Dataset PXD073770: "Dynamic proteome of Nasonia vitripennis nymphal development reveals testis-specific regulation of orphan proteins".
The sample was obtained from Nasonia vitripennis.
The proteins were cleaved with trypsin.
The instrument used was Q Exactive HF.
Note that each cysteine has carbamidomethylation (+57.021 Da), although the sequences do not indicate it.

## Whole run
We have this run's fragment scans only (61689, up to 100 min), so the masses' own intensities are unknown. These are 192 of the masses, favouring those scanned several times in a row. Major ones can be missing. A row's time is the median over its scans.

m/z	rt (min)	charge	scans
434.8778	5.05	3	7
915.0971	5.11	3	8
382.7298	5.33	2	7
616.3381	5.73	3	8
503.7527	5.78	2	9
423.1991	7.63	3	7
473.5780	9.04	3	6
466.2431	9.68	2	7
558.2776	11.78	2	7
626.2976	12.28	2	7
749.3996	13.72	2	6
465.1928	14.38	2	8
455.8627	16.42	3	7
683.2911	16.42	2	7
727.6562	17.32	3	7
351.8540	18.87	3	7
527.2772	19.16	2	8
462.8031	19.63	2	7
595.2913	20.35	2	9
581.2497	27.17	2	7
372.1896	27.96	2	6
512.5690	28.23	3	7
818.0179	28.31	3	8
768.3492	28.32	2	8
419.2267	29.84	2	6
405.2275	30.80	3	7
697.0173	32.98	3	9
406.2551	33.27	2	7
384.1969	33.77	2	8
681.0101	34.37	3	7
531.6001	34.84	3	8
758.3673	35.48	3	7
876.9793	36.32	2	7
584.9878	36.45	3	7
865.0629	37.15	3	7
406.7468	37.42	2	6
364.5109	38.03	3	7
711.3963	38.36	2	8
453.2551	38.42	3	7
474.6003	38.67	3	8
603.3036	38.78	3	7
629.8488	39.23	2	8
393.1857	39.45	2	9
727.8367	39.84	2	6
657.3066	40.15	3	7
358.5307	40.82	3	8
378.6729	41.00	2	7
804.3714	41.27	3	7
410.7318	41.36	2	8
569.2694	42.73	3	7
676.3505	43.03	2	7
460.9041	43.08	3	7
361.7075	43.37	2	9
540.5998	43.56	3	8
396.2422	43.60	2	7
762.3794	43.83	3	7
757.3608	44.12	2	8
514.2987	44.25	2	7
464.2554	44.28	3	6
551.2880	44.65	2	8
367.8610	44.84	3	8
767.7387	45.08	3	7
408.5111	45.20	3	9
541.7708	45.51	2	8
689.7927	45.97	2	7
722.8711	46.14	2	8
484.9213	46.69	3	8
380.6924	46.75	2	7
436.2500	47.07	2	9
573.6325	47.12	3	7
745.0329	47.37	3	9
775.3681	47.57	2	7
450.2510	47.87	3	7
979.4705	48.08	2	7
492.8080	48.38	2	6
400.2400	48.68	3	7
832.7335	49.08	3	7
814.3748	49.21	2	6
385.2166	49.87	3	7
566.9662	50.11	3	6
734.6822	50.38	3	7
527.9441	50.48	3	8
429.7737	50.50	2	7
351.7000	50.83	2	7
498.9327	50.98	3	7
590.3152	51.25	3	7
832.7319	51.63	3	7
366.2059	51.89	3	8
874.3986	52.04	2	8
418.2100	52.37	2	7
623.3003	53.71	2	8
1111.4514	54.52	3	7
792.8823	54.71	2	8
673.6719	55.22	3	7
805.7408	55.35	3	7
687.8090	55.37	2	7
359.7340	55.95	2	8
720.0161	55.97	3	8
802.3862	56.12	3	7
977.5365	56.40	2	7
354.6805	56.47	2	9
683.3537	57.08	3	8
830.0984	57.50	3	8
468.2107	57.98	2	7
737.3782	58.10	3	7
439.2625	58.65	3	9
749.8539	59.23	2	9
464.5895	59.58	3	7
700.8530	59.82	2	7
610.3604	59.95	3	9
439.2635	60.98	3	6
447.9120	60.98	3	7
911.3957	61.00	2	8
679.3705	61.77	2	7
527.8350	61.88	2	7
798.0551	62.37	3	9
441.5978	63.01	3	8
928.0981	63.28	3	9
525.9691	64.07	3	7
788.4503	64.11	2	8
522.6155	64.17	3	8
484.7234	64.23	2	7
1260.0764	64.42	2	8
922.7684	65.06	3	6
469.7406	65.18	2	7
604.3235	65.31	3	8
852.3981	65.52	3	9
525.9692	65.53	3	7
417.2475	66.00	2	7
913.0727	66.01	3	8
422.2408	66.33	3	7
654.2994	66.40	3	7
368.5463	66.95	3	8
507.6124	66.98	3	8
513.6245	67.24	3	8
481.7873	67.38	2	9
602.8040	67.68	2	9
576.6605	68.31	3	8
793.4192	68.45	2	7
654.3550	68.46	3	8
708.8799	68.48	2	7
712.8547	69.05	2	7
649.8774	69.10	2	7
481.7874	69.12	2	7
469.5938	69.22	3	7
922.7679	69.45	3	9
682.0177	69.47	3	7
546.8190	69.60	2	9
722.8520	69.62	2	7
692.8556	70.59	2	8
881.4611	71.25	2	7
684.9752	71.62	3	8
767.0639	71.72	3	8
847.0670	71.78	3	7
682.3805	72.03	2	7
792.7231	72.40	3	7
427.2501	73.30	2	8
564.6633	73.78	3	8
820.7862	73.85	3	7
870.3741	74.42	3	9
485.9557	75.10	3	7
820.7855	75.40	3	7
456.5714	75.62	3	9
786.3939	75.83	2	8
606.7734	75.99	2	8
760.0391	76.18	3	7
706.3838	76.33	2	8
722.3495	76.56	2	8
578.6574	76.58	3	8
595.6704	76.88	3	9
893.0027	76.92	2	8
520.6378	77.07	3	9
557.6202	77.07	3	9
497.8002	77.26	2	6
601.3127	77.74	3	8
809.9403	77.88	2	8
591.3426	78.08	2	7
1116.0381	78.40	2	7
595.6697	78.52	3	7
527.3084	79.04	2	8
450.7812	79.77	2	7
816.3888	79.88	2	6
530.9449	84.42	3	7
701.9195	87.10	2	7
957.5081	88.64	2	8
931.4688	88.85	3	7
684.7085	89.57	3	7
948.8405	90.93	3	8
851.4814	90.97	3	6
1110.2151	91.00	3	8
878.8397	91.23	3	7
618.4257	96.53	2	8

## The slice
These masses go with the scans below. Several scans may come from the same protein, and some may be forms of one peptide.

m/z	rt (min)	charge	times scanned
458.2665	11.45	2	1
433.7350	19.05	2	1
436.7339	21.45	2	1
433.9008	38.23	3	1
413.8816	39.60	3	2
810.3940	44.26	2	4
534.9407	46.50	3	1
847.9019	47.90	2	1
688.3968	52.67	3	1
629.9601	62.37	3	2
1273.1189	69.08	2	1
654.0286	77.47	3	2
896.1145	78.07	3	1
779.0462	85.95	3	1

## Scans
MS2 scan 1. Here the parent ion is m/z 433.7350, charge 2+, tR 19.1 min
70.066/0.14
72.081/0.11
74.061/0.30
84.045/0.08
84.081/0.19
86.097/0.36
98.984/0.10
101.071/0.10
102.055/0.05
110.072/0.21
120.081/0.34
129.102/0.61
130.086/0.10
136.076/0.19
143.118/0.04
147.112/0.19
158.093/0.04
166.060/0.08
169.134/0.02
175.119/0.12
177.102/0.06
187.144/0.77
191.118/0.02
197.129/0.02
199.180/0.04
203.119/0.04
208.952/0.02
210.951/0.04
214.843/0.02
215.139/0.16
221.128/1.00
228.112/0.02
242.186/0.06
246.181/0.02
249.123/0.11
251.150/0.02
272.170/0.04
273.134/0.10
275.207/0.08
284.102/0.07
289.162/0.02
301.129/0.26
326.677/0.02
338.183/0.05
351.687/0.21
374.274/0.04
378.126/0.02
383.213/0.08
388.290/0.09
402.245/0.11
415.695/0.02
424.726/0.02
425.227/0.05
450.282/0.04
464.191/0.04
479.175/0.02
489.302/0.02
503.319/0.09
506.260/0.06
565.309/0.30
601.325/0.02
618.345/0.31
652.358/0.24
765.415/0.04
Peptide: TFDDLKK, firm
From: AAA+ ATPase domain-containing protein (A0A7M7QEI5)
Assignments: {"147.112": "y1", "275.207": "y2", "388.290": "y3", "503.319": "y4", "618.345": "y5", "765.415": "y6", "383.213": "y6²⁺", "249.123": "b2", "479.175": "b4", "129.102": "y1-H2O", "130.086": "y1-NH3", "74.061": "a1", "221.128": "a2", "424.726": "precursor-H2O²⁺", "378.126": "internal-FDD", "84.081": "imm(K-NH3)", "86.097": "imm(L/I)", "120.081": "imm(F)"}

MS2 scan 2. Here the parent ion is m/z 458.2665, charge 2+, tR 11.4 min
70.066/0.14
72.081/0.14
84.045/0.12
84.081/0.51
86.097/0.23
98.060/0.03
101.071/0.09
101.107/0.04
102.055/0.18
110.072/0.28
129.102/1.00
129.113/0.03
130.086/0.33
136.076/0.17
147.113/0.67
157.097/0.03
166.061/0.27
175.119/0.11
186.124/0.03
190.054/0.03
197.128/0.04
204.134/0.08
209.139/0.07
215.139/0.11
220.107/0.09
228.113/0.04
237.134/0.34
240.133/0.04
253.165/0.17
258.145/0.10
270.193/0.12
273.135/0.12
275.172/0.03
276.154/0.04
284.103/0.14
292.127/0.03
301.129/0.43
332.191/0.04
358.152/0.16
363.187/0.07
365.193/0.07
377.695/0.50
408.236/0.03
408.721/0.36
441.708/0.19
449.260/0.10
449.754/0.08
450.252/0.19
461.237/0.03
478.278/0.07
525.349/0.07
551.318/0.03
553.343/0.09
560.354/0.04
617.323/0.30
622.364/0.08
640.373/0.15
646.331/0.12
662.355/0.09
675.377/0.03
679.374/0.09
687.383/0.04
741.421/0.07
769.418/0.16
Peptide: IRPSVSEK, good
From: AAA+ ATPase domain-containing protein (A0A7M7QEI5)
Assignments: {"147.113": "y1", "276.154": "y2", "363.187": "y3", "646.331": "y6", "270.193": "b2", "553.343": "b5", "640.373": "b6", "769.418": "b7", "129.102": "y1-H2O", "130.086": "y1-NH3", "258.145": "y2-H2O", "253.165": "b2-NH3", "622.364": "b6-H2O", "525.349": "a5", "741.421": "a7", "449.260": "precursor-H2O²⁺", "449.754": "precursor-NH3²⁺", "70.066": "imm(P)", "72.081": "imm(V)", "84.045": "imm(E-H2O)", "84.081": "imm(K-NH3)", "86.097": "imm(L/I)", "101.107": "imm(K)", "102.055": "imm(E)", "129.113": "imm(R)"}

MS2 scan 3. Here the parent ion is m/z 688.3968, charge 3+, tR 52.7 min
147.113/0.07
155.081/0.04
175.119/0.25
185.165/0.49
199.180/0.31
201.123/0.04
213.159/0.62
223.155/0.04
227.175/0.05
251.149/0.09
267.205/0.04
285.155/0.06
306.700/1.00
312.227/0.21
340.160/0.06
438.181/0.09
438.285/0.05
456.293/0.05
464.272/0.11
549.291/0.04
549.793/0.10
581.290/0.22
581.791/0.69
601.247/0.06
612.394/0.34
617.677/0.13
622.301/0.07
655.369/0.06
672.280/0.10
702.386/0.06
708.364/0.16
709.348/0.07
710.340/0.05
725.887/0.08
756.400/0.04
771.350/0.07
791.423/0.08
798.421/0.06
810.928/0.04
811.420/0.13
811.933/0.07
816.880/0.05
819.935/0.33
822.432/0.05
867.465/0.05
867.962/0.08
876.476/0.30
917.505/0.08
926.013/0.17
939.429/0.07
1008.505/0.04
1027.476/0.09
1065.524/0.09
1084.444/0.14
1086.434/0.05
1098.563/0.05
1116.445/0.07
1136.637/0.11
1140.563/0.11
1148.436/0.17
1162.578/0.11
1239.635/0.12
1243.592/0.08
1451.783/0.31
Peptide: VLVLGATNRPDSLDPALRR, good
From: AAA+ ATPase domain-containing protein (A0A7M7QEI5)
Assignments: {"175.119": "y1", "612.394": "y5", "306.700": "y5²⁺", "464.272": "y8²⁺", "791.423": "y14²⁺", "819.935": "y15²⁺", "876.476": "y16²⁺", "926.013": "y17²⁺", "617.677": "y17³⁺", "655.369": "y18³⁺", "213.159": "b2", "312.227": "b3", "1136.637": "b11", "1451.783": "b14", "810.928": "y15-H2O²⁺", "811.420": "y15-NH3²⁺", "867.465": "y16-H2O²⁺", "867.962": "y16-NH3²⁺", "917.505": "y17-NH3²⁺", "185.165": "a2", "201.123": "internal-SL", "438.285": "internal-PALR"}
Probably mixed in: LIDDM[+15.9949]VAYCMK/2 at m/z 687.81, with y1 147.113, b2 227.175, y3 438.181, y4 601.247, y5 672.280, y6 771.350, y9 1148.436

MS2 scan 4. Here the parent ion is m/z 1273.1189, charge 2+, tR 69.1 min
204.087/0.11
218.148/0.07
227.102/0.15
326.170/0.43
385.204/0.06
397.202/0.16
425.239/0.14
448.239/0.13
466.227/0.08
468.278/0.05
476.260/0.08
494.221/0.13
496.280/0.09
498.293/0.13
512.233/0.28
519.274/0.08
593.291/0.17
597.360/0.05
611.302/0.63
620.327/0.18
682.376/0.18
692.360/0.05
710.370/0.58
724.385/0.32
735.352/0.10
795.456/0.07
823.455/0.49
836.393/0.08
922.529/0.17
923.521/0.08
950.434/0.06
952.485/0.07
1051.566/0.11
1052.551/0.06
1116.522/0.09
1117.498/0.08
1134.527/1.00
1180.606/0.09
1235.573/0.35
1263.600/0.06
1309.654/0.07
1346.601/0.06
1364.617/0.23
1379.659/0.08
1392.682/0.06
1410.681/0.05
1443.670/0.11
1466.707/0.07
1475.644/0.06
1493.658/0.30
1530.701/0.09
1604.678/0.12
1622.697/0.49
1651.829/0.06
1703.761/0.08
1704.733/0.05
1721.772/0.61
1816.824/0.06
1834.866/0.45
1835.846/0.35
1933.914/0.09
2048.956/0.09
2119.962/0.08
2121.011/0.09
Peptide: VPEVADVIVEEETPSNTDTATEAK at M+1, firm
From: AAA+ ATPase domain-containing protein (A0A7M7QEI5)
Assignments: {"218.148": "y2", "448.239": "y4", "519.274": "y5", "620.327": "y6", "735.352": "y7", "836.393": "y8", "950.434": "y9", "1134.527": "y11", "1235.573": "y12", "1364.617": "y13", "1493.658": "y14", "1622.697": "y15", "1721.772": "y16", "1834.866": "y17", "1933.914": "y18", "2048.956": "y19", "2119.962": "y20", "326.170": "b3", "425.239": "b4", "496.280": "b5", "611.302": "b6", "710.370": "b7", "823.455": "b8", "922.529": "b9", "1051.566": "b10", "1180.606": "b11", "1309.654": "b12", "1410.681": "b13", "1116.522": "y11-H2O", "1117.498": "y11-NH3", "1346.601": "y13-H2O", "1475.644": "y14-H2O", "1604.678": "y15-H2O", "1703.761": "y16-H2O", "1704.733": "y16-NH3", "1816.824": "y17-H2O", "593.291": "b6-H2O", "692.360": "b7-H2O", "1392.682": "b13-H2O", "468.278": "a5", "682.376": "a7", "795.456": "a8", "1263.600": "precursor-H2O²⁺", "227.102": "internal-PE", "385.204": "internal-VADV", "512.233": "internal-PEVAD"}

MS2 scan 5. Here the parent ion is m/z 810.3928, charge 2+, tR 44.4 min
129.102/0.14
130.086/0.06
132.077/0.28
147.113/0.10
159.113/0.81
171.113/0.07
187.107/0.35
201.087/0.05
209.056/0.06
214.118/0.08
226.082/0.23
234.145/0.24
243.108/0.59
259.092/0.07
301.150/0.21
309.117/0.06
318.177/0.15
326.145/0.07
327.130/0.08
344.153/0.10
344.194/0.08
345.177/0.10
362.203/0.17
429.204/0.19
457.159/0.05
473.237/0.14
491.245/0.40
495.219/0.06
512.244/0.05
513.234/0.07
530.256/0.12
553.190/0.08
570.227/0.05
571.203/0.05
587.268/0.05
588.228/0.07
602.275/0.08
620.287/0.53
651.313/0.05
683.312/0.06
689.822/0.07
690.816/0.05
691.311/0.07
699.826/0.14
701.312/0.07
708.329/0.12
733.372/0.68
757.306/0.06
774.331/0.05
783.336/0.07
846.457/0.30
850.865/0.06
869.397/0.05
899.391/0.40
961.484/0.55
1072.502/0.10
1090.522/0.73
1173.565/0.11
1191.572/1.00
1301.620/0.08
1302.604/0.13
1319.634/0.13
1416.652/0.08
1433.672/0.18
Peptide: SVNQTEDILEEQSK, firm
From: AAA+ ATPase domain-containing protein (A0A7M7QEI5)
Assignments: {"147.113": "y1", "234.145": "y2", "362.203": "y3", "491.245": "y4", "620.287": "y5", "733.372": "y6", "846.457": "y7", "961.484": "y8", "1090.522": "y9", "1191.572": "y10", "1319.634": "y11", "1433.672": "y12", "187.107": "b2", "301.150": "b3", "429.204": "b4", "530.256": "b5", "774.331": "b7", "129.102": "y1-H2O", "130.086": "y1-NH3", "344.194": "y3-H2O", "345.177": "y3-NH3", "473.237": "y4-H2O", "602.275": "y5-H2O", "1173.565": "y10-H2O", "1301.620": "y11-H2O", "1302.604": "y11-NH3", "651.313": "y11-H2O²⁺", "1416.652": "y12-NH3", "708.329": "y12-H2O²⁺", "512.244": "b5-H2O", "513.234": "b5-NH3", "757.306": "b7-NH3", "869.397": "b8-H2O", "159.113": "a2", "214.118": "internal-VN", "243.108": "internal-NQ", "259.092": "internal-EE"}

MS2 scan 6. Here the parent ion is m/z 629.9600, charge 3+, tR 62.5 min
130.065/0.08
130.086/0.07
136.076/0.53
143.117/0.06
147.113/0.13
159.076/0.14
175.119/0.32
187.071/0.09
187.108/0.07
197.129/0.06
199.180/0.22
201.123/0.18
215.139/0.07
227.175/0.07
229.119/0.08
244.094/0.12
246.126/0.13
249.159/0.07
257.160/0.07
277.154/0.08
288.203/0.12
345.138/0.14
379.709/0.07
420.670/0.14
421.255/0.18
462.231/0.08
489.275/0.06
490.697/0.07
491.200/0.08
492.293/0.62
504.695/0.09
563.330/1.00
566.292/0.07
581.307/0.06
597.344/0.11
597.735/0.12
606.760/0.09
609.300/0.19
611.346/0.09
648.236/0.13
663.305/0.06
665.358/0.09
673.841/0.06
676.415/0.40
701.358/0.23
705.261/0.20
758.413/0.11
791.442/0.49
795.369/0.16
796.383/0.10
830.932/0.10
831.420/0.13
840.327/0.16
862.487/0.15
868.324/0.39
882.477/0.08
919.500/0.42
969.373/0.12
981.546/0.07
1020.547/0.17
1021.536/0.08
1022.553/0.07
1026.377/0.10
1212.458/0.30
Peptide: SDRCEGYTGADLAAFVR, firm
From: AAA+ ATPase domain-containing protein (A0A7M7QEI5)
Assignments: {"175.119": "y1", "421.255": "y3", "492.293": "y4", "563.330": "y5", "676.415": "y6", "791.442": "y7", "862.487": "y8", "919.500": "y9", "1020.547": "y10", "648.236": "b5", "705.261": "b6", "868.324": "b7", "969.373": "b8", "1212.458": "b11", "257.160": "y2-NH3", "504.695": "b9-H2O²⁺", "840.327": "a7", "159.076": "internal-TG", "187.071": "internal-EG", "201.123": "internal-DL-CO", "229.119": "internal-DL", "244.094": "internal-GAD", "345.138": "internal-TGAD", "136.076": "imm(Y)"}

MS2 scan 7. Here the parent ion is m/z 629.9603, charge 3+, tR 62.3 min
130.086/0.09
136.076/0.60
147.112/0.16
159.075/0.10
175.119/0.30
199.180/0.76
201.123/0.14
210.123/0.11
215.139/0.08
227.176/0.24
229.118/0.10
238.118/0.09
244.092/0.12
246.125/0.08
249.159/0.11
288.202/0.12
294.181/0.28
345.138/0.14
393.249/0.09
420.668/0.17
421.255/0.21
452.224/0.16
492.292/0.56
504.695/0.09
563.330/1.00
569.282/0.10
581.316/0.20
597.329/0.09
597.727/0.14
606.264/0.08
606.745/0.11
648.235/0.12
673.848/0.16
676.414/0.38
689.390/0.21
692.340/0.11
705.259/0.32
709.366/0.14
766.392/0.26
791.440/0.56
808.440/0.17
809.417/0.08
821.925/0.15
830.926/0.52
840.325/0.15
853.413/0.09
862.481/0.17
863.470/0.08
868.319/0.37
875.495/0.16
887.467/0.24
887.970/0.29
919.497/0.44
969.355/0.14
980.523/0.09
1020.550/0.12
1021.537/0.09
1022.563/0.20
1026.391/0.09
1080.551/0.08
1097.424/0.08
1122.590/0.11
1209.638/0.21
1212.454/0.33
The same precursor as scan 6 and at about the same time. Shared peaks include that scan's y3, y4, y5, y6, y7, y8, y9 and y10.
Peptide: SDRCEGYTGADLAAFVR, firm
From: AAA+ ATPase domain-containing protein (A0A7M7QEI5)
Assignments: {"175.119": "y1", "421.255": "y3", "492.292": "y4", "563.330": "y5", "676.414": "y6", "791.440": "y7", "862.481": "y8", "919.497": "y9", "1020.550": "y10", "648.235": "b5", "705.259": "b6", "868.319": "b7", "1026.391": "b9", "1097.424": "b10", "1212.454": "b11", "504.695": "b9-H2O²⁺", "597.727": "b11-H2O²⁺", "840.325": "a7", "159.075": "internal-TG", "201.123": "internal-DL-CO", "229.118": "internal-DL", "244.092": "internal-GAD", "345.138": "internal-TGAD", "136.076": "imm(Y)"}
Probably mixed in: ILGSGLHSSQVVQGMVFK/3 at m/z 629.68, with y1 147.112, b2 227.176, y2 294.181, y3 393.249, y6 709.366, y7 808.440, y10 1122.590

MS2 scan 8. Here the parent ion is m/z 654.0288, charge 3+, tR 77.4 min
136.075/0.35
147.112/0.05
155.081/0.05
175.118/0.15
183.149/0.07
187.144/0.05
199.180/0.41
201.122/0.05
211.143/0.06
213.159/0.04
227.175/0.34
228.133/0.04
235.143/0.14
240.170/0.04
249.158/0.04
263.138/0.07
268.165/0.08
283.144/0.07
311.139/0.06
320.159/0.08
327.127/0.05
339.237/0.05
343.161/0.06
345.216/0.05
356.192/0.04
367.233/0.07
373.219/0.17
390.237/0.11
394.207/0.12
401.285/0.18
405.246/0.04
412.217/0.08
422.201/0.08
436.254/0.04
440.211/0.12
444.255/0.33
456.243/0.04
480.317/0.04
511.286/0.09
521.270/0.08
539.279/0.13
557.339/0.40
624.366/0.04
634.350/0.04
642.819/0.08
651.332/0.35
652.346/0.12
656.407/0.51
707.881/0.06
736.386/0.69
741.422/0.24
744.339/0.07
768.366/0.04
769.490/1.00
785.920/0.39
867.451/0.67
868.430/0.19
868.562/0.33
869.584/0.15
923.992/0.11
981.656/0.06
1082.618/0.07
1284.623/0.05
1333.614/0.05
Peptide: ILYVGLPCASDRVDILR, firm
From: AAA+ ATPase domain-containing protein (A0A7M7QEI5)
Assignments: {"175.118": "y1", "401.285": "y3", "651.332": "y11²⁺", "707.881": "y12²⁺", "736.386": "y13²⁺", "785.920": "y14²⁺", "867.451": "y15²⁺", "923.992": "y16²⁺", "227.175": "b2", "390.237": "b3", "1284.623": "y11-NH3", "642.819": "y11-NH3²⁺", "199.180": "a2", "268.165": "internal-GLP", "320.159": "internal-YVG", "367.233": "internal-VGLP", "136.075": "imm(Y)"}

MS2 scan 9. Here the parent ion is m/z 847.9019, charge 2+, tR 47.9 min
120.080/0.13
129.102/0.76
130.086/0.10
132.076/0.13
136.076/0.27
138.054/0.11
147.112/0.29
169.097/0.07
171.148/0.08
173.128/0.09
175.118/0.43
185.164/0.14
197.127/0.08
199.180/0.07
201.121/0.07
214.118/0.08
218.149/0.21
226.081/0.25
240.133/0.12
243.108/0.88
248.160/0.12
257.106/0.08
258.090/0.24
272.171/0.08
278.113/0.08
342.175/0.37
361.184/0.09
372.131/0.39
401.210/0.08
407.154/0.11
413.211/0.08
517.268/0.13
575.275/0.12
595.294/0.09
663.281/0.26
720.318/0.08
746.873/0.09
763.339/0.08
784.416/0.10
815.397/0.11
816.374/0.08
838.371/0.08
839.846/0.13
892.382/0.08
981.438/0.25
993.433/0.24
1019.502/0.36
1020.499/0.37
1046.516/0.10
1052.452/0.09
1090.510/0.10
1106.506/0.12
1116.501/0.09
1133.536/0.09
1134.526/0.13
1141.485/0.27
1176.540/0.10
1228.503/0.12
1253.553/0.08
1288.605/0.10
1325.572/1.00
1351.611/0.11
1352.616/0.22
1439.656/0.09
Peptide: VVNQM[+15.9949]LTEMDGVEGR at M+1, good
From: AAA+ ATPase domain-containing protein (A0A7M7QEI5)
Assignments: {"175.118": "y1", "361.184": "y3", "517.268": "y5", "763.339": "y7", "892.382": "y8", "993.433": "y9", "1106.506": "y10", "1253.553": "y11", "784.416": "b7-H2O", "171.148": "a2", "815.397": "precursor-CH4SO²⁺"}

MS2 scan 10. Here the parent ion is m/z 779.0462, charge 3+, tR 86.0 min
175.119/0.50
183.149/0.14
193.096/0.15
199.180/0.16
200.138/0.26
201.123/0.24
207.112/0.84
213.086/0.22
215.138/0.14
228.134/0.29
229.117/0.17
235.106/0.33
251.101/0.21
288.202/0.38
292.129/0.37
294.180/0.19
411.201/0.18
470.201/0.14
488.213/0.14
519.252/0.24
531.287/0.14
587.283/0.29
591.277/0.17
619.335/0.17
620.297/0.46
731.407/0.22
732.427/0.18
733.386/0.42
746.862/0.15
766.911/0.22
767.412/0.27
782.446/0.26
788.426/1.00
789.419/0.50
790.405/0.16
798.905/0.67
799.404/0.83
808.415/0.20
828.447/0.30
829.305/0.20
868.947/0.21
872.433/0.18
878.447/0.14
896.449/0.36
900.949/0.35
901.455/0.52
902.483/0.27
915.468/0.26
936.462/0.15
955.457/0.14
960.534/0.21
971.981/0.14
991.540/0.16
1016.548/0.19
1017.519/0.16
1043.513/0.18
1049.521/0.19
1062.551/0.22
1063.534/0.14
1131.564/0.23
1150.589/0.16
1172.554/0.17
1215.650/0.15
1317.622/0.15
Peptide: EGFATVPDVTWDDIGSLQDIR at M+1, good
From: AAA+ ATPase domain-containing protein (A0A7M7QEI5)
Assignments: {"175.119": "y1", "288.202": "y2", "531.287": "y4", "731.407": "y6", "788.426": "y7", "1016.548": "y9", "1131.564": "y10", "488.213": "b5-H2O", "587.283": "b6-H2O"}

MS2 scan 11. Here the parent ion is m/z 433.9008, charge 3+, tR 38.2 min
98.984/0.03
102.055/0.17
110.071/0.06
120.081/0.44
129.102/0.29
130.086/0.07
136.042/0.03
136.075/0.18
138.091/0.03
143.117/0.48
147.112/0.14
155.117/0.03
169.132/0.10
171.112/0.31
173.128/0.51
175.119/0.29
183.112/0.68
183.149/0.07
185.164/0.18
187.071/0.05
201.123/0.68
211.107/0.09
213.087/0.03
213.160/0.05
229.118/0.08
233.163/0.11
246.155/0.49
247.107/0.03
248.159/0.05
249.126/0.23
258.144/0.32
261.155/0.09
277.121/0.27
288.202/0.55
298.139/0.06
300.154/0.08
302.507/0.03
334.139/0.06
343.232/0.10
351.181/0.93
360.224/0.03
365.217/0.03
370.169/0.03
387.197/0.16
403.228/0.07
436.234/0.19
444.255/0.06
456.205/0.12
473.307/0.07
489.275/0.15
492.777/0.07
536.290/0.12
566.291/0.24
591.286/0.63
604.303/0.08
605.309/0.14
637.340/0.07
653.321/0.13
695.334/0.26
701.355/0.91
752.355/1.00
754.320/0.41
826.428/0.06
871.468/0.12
Peptide: EVSLGIPDKDAR, firm
From: AAA+ ATPase domain-containing protein (A0A7M7QEI5)
Assignments: {"175.119": "y1", "246.155": "y2", "489.275": "y4", "604.303": "y5", "701.355": "y6", "351.181": "y6²⁺", "871.468": "y8", "436.234": "y8²⁺", "492.777": "y9²⁺", "536.290": "y10²⁺", "229.118": "b2", "211.107": "b2-H2O", "298.139": "b3-H2O", "102.055": "a1", "201.123": "a2", "258.144": "internal-SLG", "456.205": "internal-PDKD"}

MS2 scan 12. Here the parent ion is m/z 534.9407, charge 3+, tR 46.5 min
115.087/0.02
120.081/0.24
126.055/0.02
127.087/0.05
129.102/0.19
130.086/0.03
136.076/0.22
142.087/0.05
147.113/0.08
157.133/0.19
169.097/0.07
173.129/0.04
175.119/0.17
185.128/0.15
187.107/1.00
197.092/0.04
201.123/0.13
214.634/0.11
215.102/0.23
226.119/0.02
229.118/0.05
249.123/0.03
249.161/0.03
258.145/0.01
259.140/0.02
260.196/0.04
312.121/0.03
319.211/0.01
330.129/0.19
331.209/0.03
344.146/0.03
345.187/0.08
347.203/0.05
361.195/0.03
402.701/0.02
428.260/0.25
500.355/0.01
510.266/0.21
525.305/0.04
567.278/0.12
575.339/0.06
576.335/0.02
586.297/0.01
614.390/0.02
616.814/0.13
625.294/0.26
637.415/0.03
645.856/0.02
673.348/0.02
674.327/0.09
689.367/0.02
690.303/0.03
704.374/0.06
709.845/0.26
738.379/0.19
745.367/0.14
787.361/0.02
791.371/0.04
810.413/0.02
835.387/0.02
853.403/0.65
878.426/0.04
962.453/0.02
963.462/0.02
Peptide: LAADVSLEDVGRSDR, firm
From: AAA+ ATPase domain-containing protein (A0A7M7QEI5)
Assignments: {"175.119": "y1", "689.367": "y6", "345.187": "y6²⁺", "402.701": "y7²⁺", "567.278": "y10²⁺", "616.814": "y11²⁺", "674.327": "y12²⁺", "709.845": "y13²⁺", "745.367": "y14²⁺", "185.128": "b2", "787.361": "y7-NH3", "157.133": "a2", "344.146": "internal-EDV"}

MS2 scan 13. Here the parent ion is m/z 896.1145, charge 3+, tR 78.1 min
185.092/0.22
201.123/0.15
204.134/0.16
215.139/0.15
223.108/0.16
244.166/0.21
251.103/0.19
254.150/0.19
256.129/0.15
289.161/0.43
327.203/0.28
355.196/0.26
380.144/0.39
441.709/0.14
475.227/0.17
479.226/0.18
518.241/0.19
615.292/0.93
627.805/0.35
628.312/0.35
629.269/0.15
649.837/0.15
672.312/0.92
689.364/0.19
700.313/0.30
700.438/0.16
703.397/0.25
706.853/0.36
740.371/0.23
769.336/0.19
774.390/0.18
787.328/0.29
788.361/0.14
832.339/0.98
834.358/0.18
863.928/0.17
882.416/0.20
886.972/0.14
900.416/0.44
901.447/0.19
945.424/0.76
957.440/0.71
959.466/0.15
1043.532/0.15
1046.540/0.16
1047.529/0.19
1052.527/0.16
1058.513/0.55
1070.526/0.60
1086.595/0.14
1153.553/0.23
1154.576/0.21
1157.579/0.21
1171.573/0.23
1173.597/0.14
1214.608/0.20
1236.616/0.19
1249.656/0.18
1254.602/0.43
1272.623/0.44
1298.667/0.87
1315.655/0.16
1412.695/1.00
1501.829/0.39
Peptide: HSEQFASLGLTTPTGVLLCGPPGCGK at M+2, firm
From: AAA+ ATPase domain-containing protein (A0A7M7QEI5)
Assignments: {"204.134": "y2", "518.241": "y5", "615.292": "y6", "672.312": "y7", "832.339": "y8", "945.424": "y9", "1058.513": "y10", "1157.579": "y11", "1214.608": "y12", "1315.655": "y13", "1412.695": "y14", "706.853": "y14²⁺", "629.269": "b5", "700.313": "b6", "787.328": "b7", "900.416": "b8", "957.440": "b9", "479.226": "b9²⁺", "1070.526": "b10", "1171.573": "b11", "1272.623": "b12", "769.336": "b7-H2O", "882.416": "b8-H2O", "441.709": "b8-H2O²⁺", "1052.527": "b10-H2O", "1153.553": "b11-H2O", "1254.602": "b12-H2O", "627.805": "b12-H2O²⁺", "201.123": "internal-SL", "215.139": "internal-LT", "256.129": "internal-PTG", "355.196": "internal-PTGV", "628.312": "b12-H2O²⁺ isotope"}

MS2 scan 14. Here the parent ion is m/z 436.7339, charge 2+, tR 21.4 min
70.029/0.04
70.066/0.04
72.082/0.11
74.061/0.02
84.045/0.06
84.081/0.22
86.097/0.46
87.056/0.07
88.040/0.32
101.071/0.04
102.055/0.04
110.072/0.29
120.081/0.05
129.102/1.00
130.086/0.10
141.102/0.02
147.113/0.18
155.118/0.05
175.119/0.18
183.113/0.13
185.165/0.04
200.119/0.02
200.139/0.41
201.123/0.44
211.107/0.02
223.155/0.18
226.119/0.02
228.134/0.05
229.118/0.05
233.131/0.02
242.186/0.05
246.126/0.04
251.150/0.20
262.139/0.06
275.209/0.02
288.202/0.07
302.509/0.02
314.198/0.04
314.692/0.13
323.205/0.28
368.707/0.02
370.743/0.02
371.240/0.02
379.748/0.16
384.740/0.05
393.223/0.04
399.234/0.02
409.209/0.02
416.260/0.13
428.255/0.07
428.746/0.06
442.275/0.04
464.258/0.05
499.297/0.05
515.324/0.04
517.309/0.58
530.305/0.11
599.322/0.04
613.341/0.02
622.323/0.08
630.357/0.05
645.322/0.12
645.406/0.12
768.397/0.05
Peptide: HLAAAFDK, firm
From: AAA+ ATPase domain-containing protein (A0A7M7QEI5)
Assignments: {"147.113": "y1", "262.139": "y2", "409.209": "y3", "622.323": "y6", "251.150": "b2", "393.223": "b4", "464.258": "b5", "129.102": "y1-H2O", "130.086": "y1-NH3", "223.155": "a2", "84.081": "imm(K-NH3)", "86.097": "imm(L/I)", "88.040": "imm(D)", "110.072": "imm(H)", "120.081": "imm(F)"}

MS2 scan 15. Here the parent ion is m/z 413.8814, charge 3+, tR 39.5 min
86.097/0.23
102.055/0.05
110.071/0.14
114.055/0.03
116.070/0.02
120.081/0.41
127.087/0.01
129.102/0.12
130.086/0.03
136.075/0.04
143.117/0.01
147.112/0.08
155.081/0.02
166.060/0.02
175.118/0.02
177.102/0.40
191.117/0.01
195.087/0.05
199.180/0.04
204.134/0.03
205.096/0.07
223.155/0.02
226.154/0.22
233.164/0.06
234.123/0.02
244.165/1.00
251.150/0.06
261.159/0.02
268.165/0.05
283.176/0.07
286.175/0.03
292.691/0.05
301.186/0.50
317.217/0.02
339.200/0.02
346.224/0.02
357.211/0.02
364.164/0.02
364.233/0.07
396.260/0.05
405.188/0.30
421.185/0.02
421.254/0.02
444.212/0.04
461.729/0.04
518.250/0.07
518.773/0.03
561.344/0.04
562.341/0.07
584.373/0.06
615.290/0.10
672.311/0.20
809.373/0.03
Peptide: GFLLHGPPGCGK, firm
From: AAA+ ATPase domain-containing protein (A0A7M7QEI5)
Assignments: {"147.112": "y1", "204.134": "y2", "364.164": "y3", "421.185": "y4", "615.290": "y6", "672.311": "y7", "809.373": "y8", "405.188": "y8²⁺", "461.729": "y9²⁺", "205.096": "b2", "129.102": "y1-H2O", "130.086": "y1-NH3", "177.102": "a2", "127.087": "internal-GP-CO", "155.081": "internal-GP", "195.087": "internal-HG", "223.155": "internal-LH-CO", "233.164": "internal-FL-CO", "251.150": "internal-LH", "261.159": "internal-FL", "364.233": "internal-LLH", "421.254": "internal-LLHG", "86.097": "imm(L/I)", "110.071": "imm(H)", "120.081": "imm(F)"}

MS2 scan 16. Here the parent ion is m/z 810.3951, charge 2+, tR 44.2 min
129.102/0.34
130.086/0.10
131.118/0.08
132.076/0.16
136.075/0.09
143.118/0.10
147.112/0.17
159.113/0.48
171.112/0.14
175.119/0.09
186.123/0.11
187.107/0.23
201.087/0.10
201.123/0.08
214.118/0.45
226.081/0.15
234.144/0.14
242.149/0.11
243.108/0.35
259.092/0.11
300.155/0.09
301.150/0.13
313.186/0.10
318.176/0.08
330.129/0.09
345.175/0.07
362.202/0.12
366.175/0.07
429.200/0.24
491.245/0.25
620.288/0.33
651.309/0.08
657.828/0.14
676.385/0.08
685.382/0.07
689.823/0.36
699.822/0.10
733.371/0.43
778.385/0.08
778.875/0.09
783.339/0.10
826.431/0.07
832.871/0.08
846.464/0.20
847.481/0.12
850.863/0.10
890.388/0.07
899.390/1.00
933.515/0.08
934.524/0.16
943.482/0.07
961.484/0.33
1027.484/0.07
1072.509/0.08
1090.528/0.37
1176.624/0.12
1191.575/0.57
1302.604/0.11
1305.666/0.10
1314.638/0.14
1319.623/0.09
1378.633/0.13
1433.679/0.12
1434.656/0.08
Same precursor as scan 5 and at about the same time. The peaks in common include that scan's y5, y6, y7, y8, y9, y10, y11 and y12.
Peptide: SVNQTEDILEEQSK, firm
From: AAA+ ATPase domain-containing protein (A0A7M7QEI5)
Assignments: {"147.112": "y1", "234.144": "y2", "362.202": "y3", "491.245": "y4", "620.288": "y5", "733.371": "y6", "846.464": "y7", "961.484": "y8", "1090.528": "y9", "1191.575": "y10", "1319.623": "y11", "1433.679": "y12", "187.107": "b2", "301.150": "b3", "129.102": "y1-H2O", "130.086": "y1-NH3", "345.175": "y3-NH3", "943.482": "y8-H2O", "1072.509": "y9-H2O", "1302.604": "y11-NH3", "651.309": "y11-H2O²⁺", "159.113": "a2", "186.123": "internal-VN-CO", "214.118": "internal-VN", "243.108": "internal-NQ", "259.092": "internal-EE"}

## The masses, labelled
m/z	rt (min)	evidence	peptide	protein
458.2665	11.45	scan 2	IRPSVSEK	AAA+ ATPase domain-containing protein (A0A7M7QEI5)
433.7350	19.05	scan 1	TFDDLKK	AAA+ ATPase domain-containing protein (A0A7M7QEI5)
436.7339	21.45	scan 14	HLAAAFDK	AAA+ ATPase domain-containing protein (A0A7M7QEI5)
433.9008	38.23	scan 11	EVSLGIPDKDAR	AAA+ ATPase domain-containing protein (A0A7M7QEI5)
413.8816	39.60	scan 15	GFLLHGPPGCGK	AAA+ ATPase domain-containing protein (A0A7M7QEI5)
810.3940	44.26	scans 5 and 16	SVNQTEDILEEQSK	AAA+ ATPase domain-containing protein (A0A7M7QEI5)
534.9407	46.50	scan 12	LAADVSLEDVGRSDR	AAA+ ATPase domain-containing protein (A0A7M7QEI5)
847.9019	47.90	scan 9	VVNQM[+15.9949]LTEMDGVEGR at M+1	AAA+ ATPase domain-containing protein (A0A7M7QEI5)
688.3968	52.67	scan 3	VLVLGATNRPDSLDPALRR	AAA+ ATPase domain-containing protein (A0A7M7QEI5)
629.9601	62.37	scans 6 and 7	SDRCEGYTGADLAAFVR	AAA+ ATPase domain-containing protein (A0A7M7QEI5)
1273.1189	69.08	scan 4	VPEVADVIVEEETPSNTDTATEAK at M+1	AAA+ ATPase domain-containing protein (A0A7M7QEI5)
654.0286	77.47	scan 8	ILYVGLPCASDRVDILR	AAA+ ATPase domain-containing protein (A0A7M7QEI5)
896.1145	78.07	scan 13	HSEQFASLGLTTPTGVLLCGPPGCGK at M+2	AAA+ ATPase domain-containing protein (A0A7M7QEI5)
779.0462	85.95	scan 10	EGFATVPDVTWDDIGSLQDIR at M+1	AAA+ ATPase domain-containing protein (A0A7M7QEI5)

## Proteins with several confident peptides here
- Scans 1, 2, 3, 4, 5, 6, 7, 8, 9, 10, 11, 12, 13, 14, 15 and 16: 14 peptides of AAA+ ATPase domain-containing protein (A0A7M7QEI5). These scans cover residues 312-323, 416-434, 441-452, 501-507, 546-583, 727-747, 760-785, 858-872, 900-916, 927-955 and 979-994 of its 1033 residues.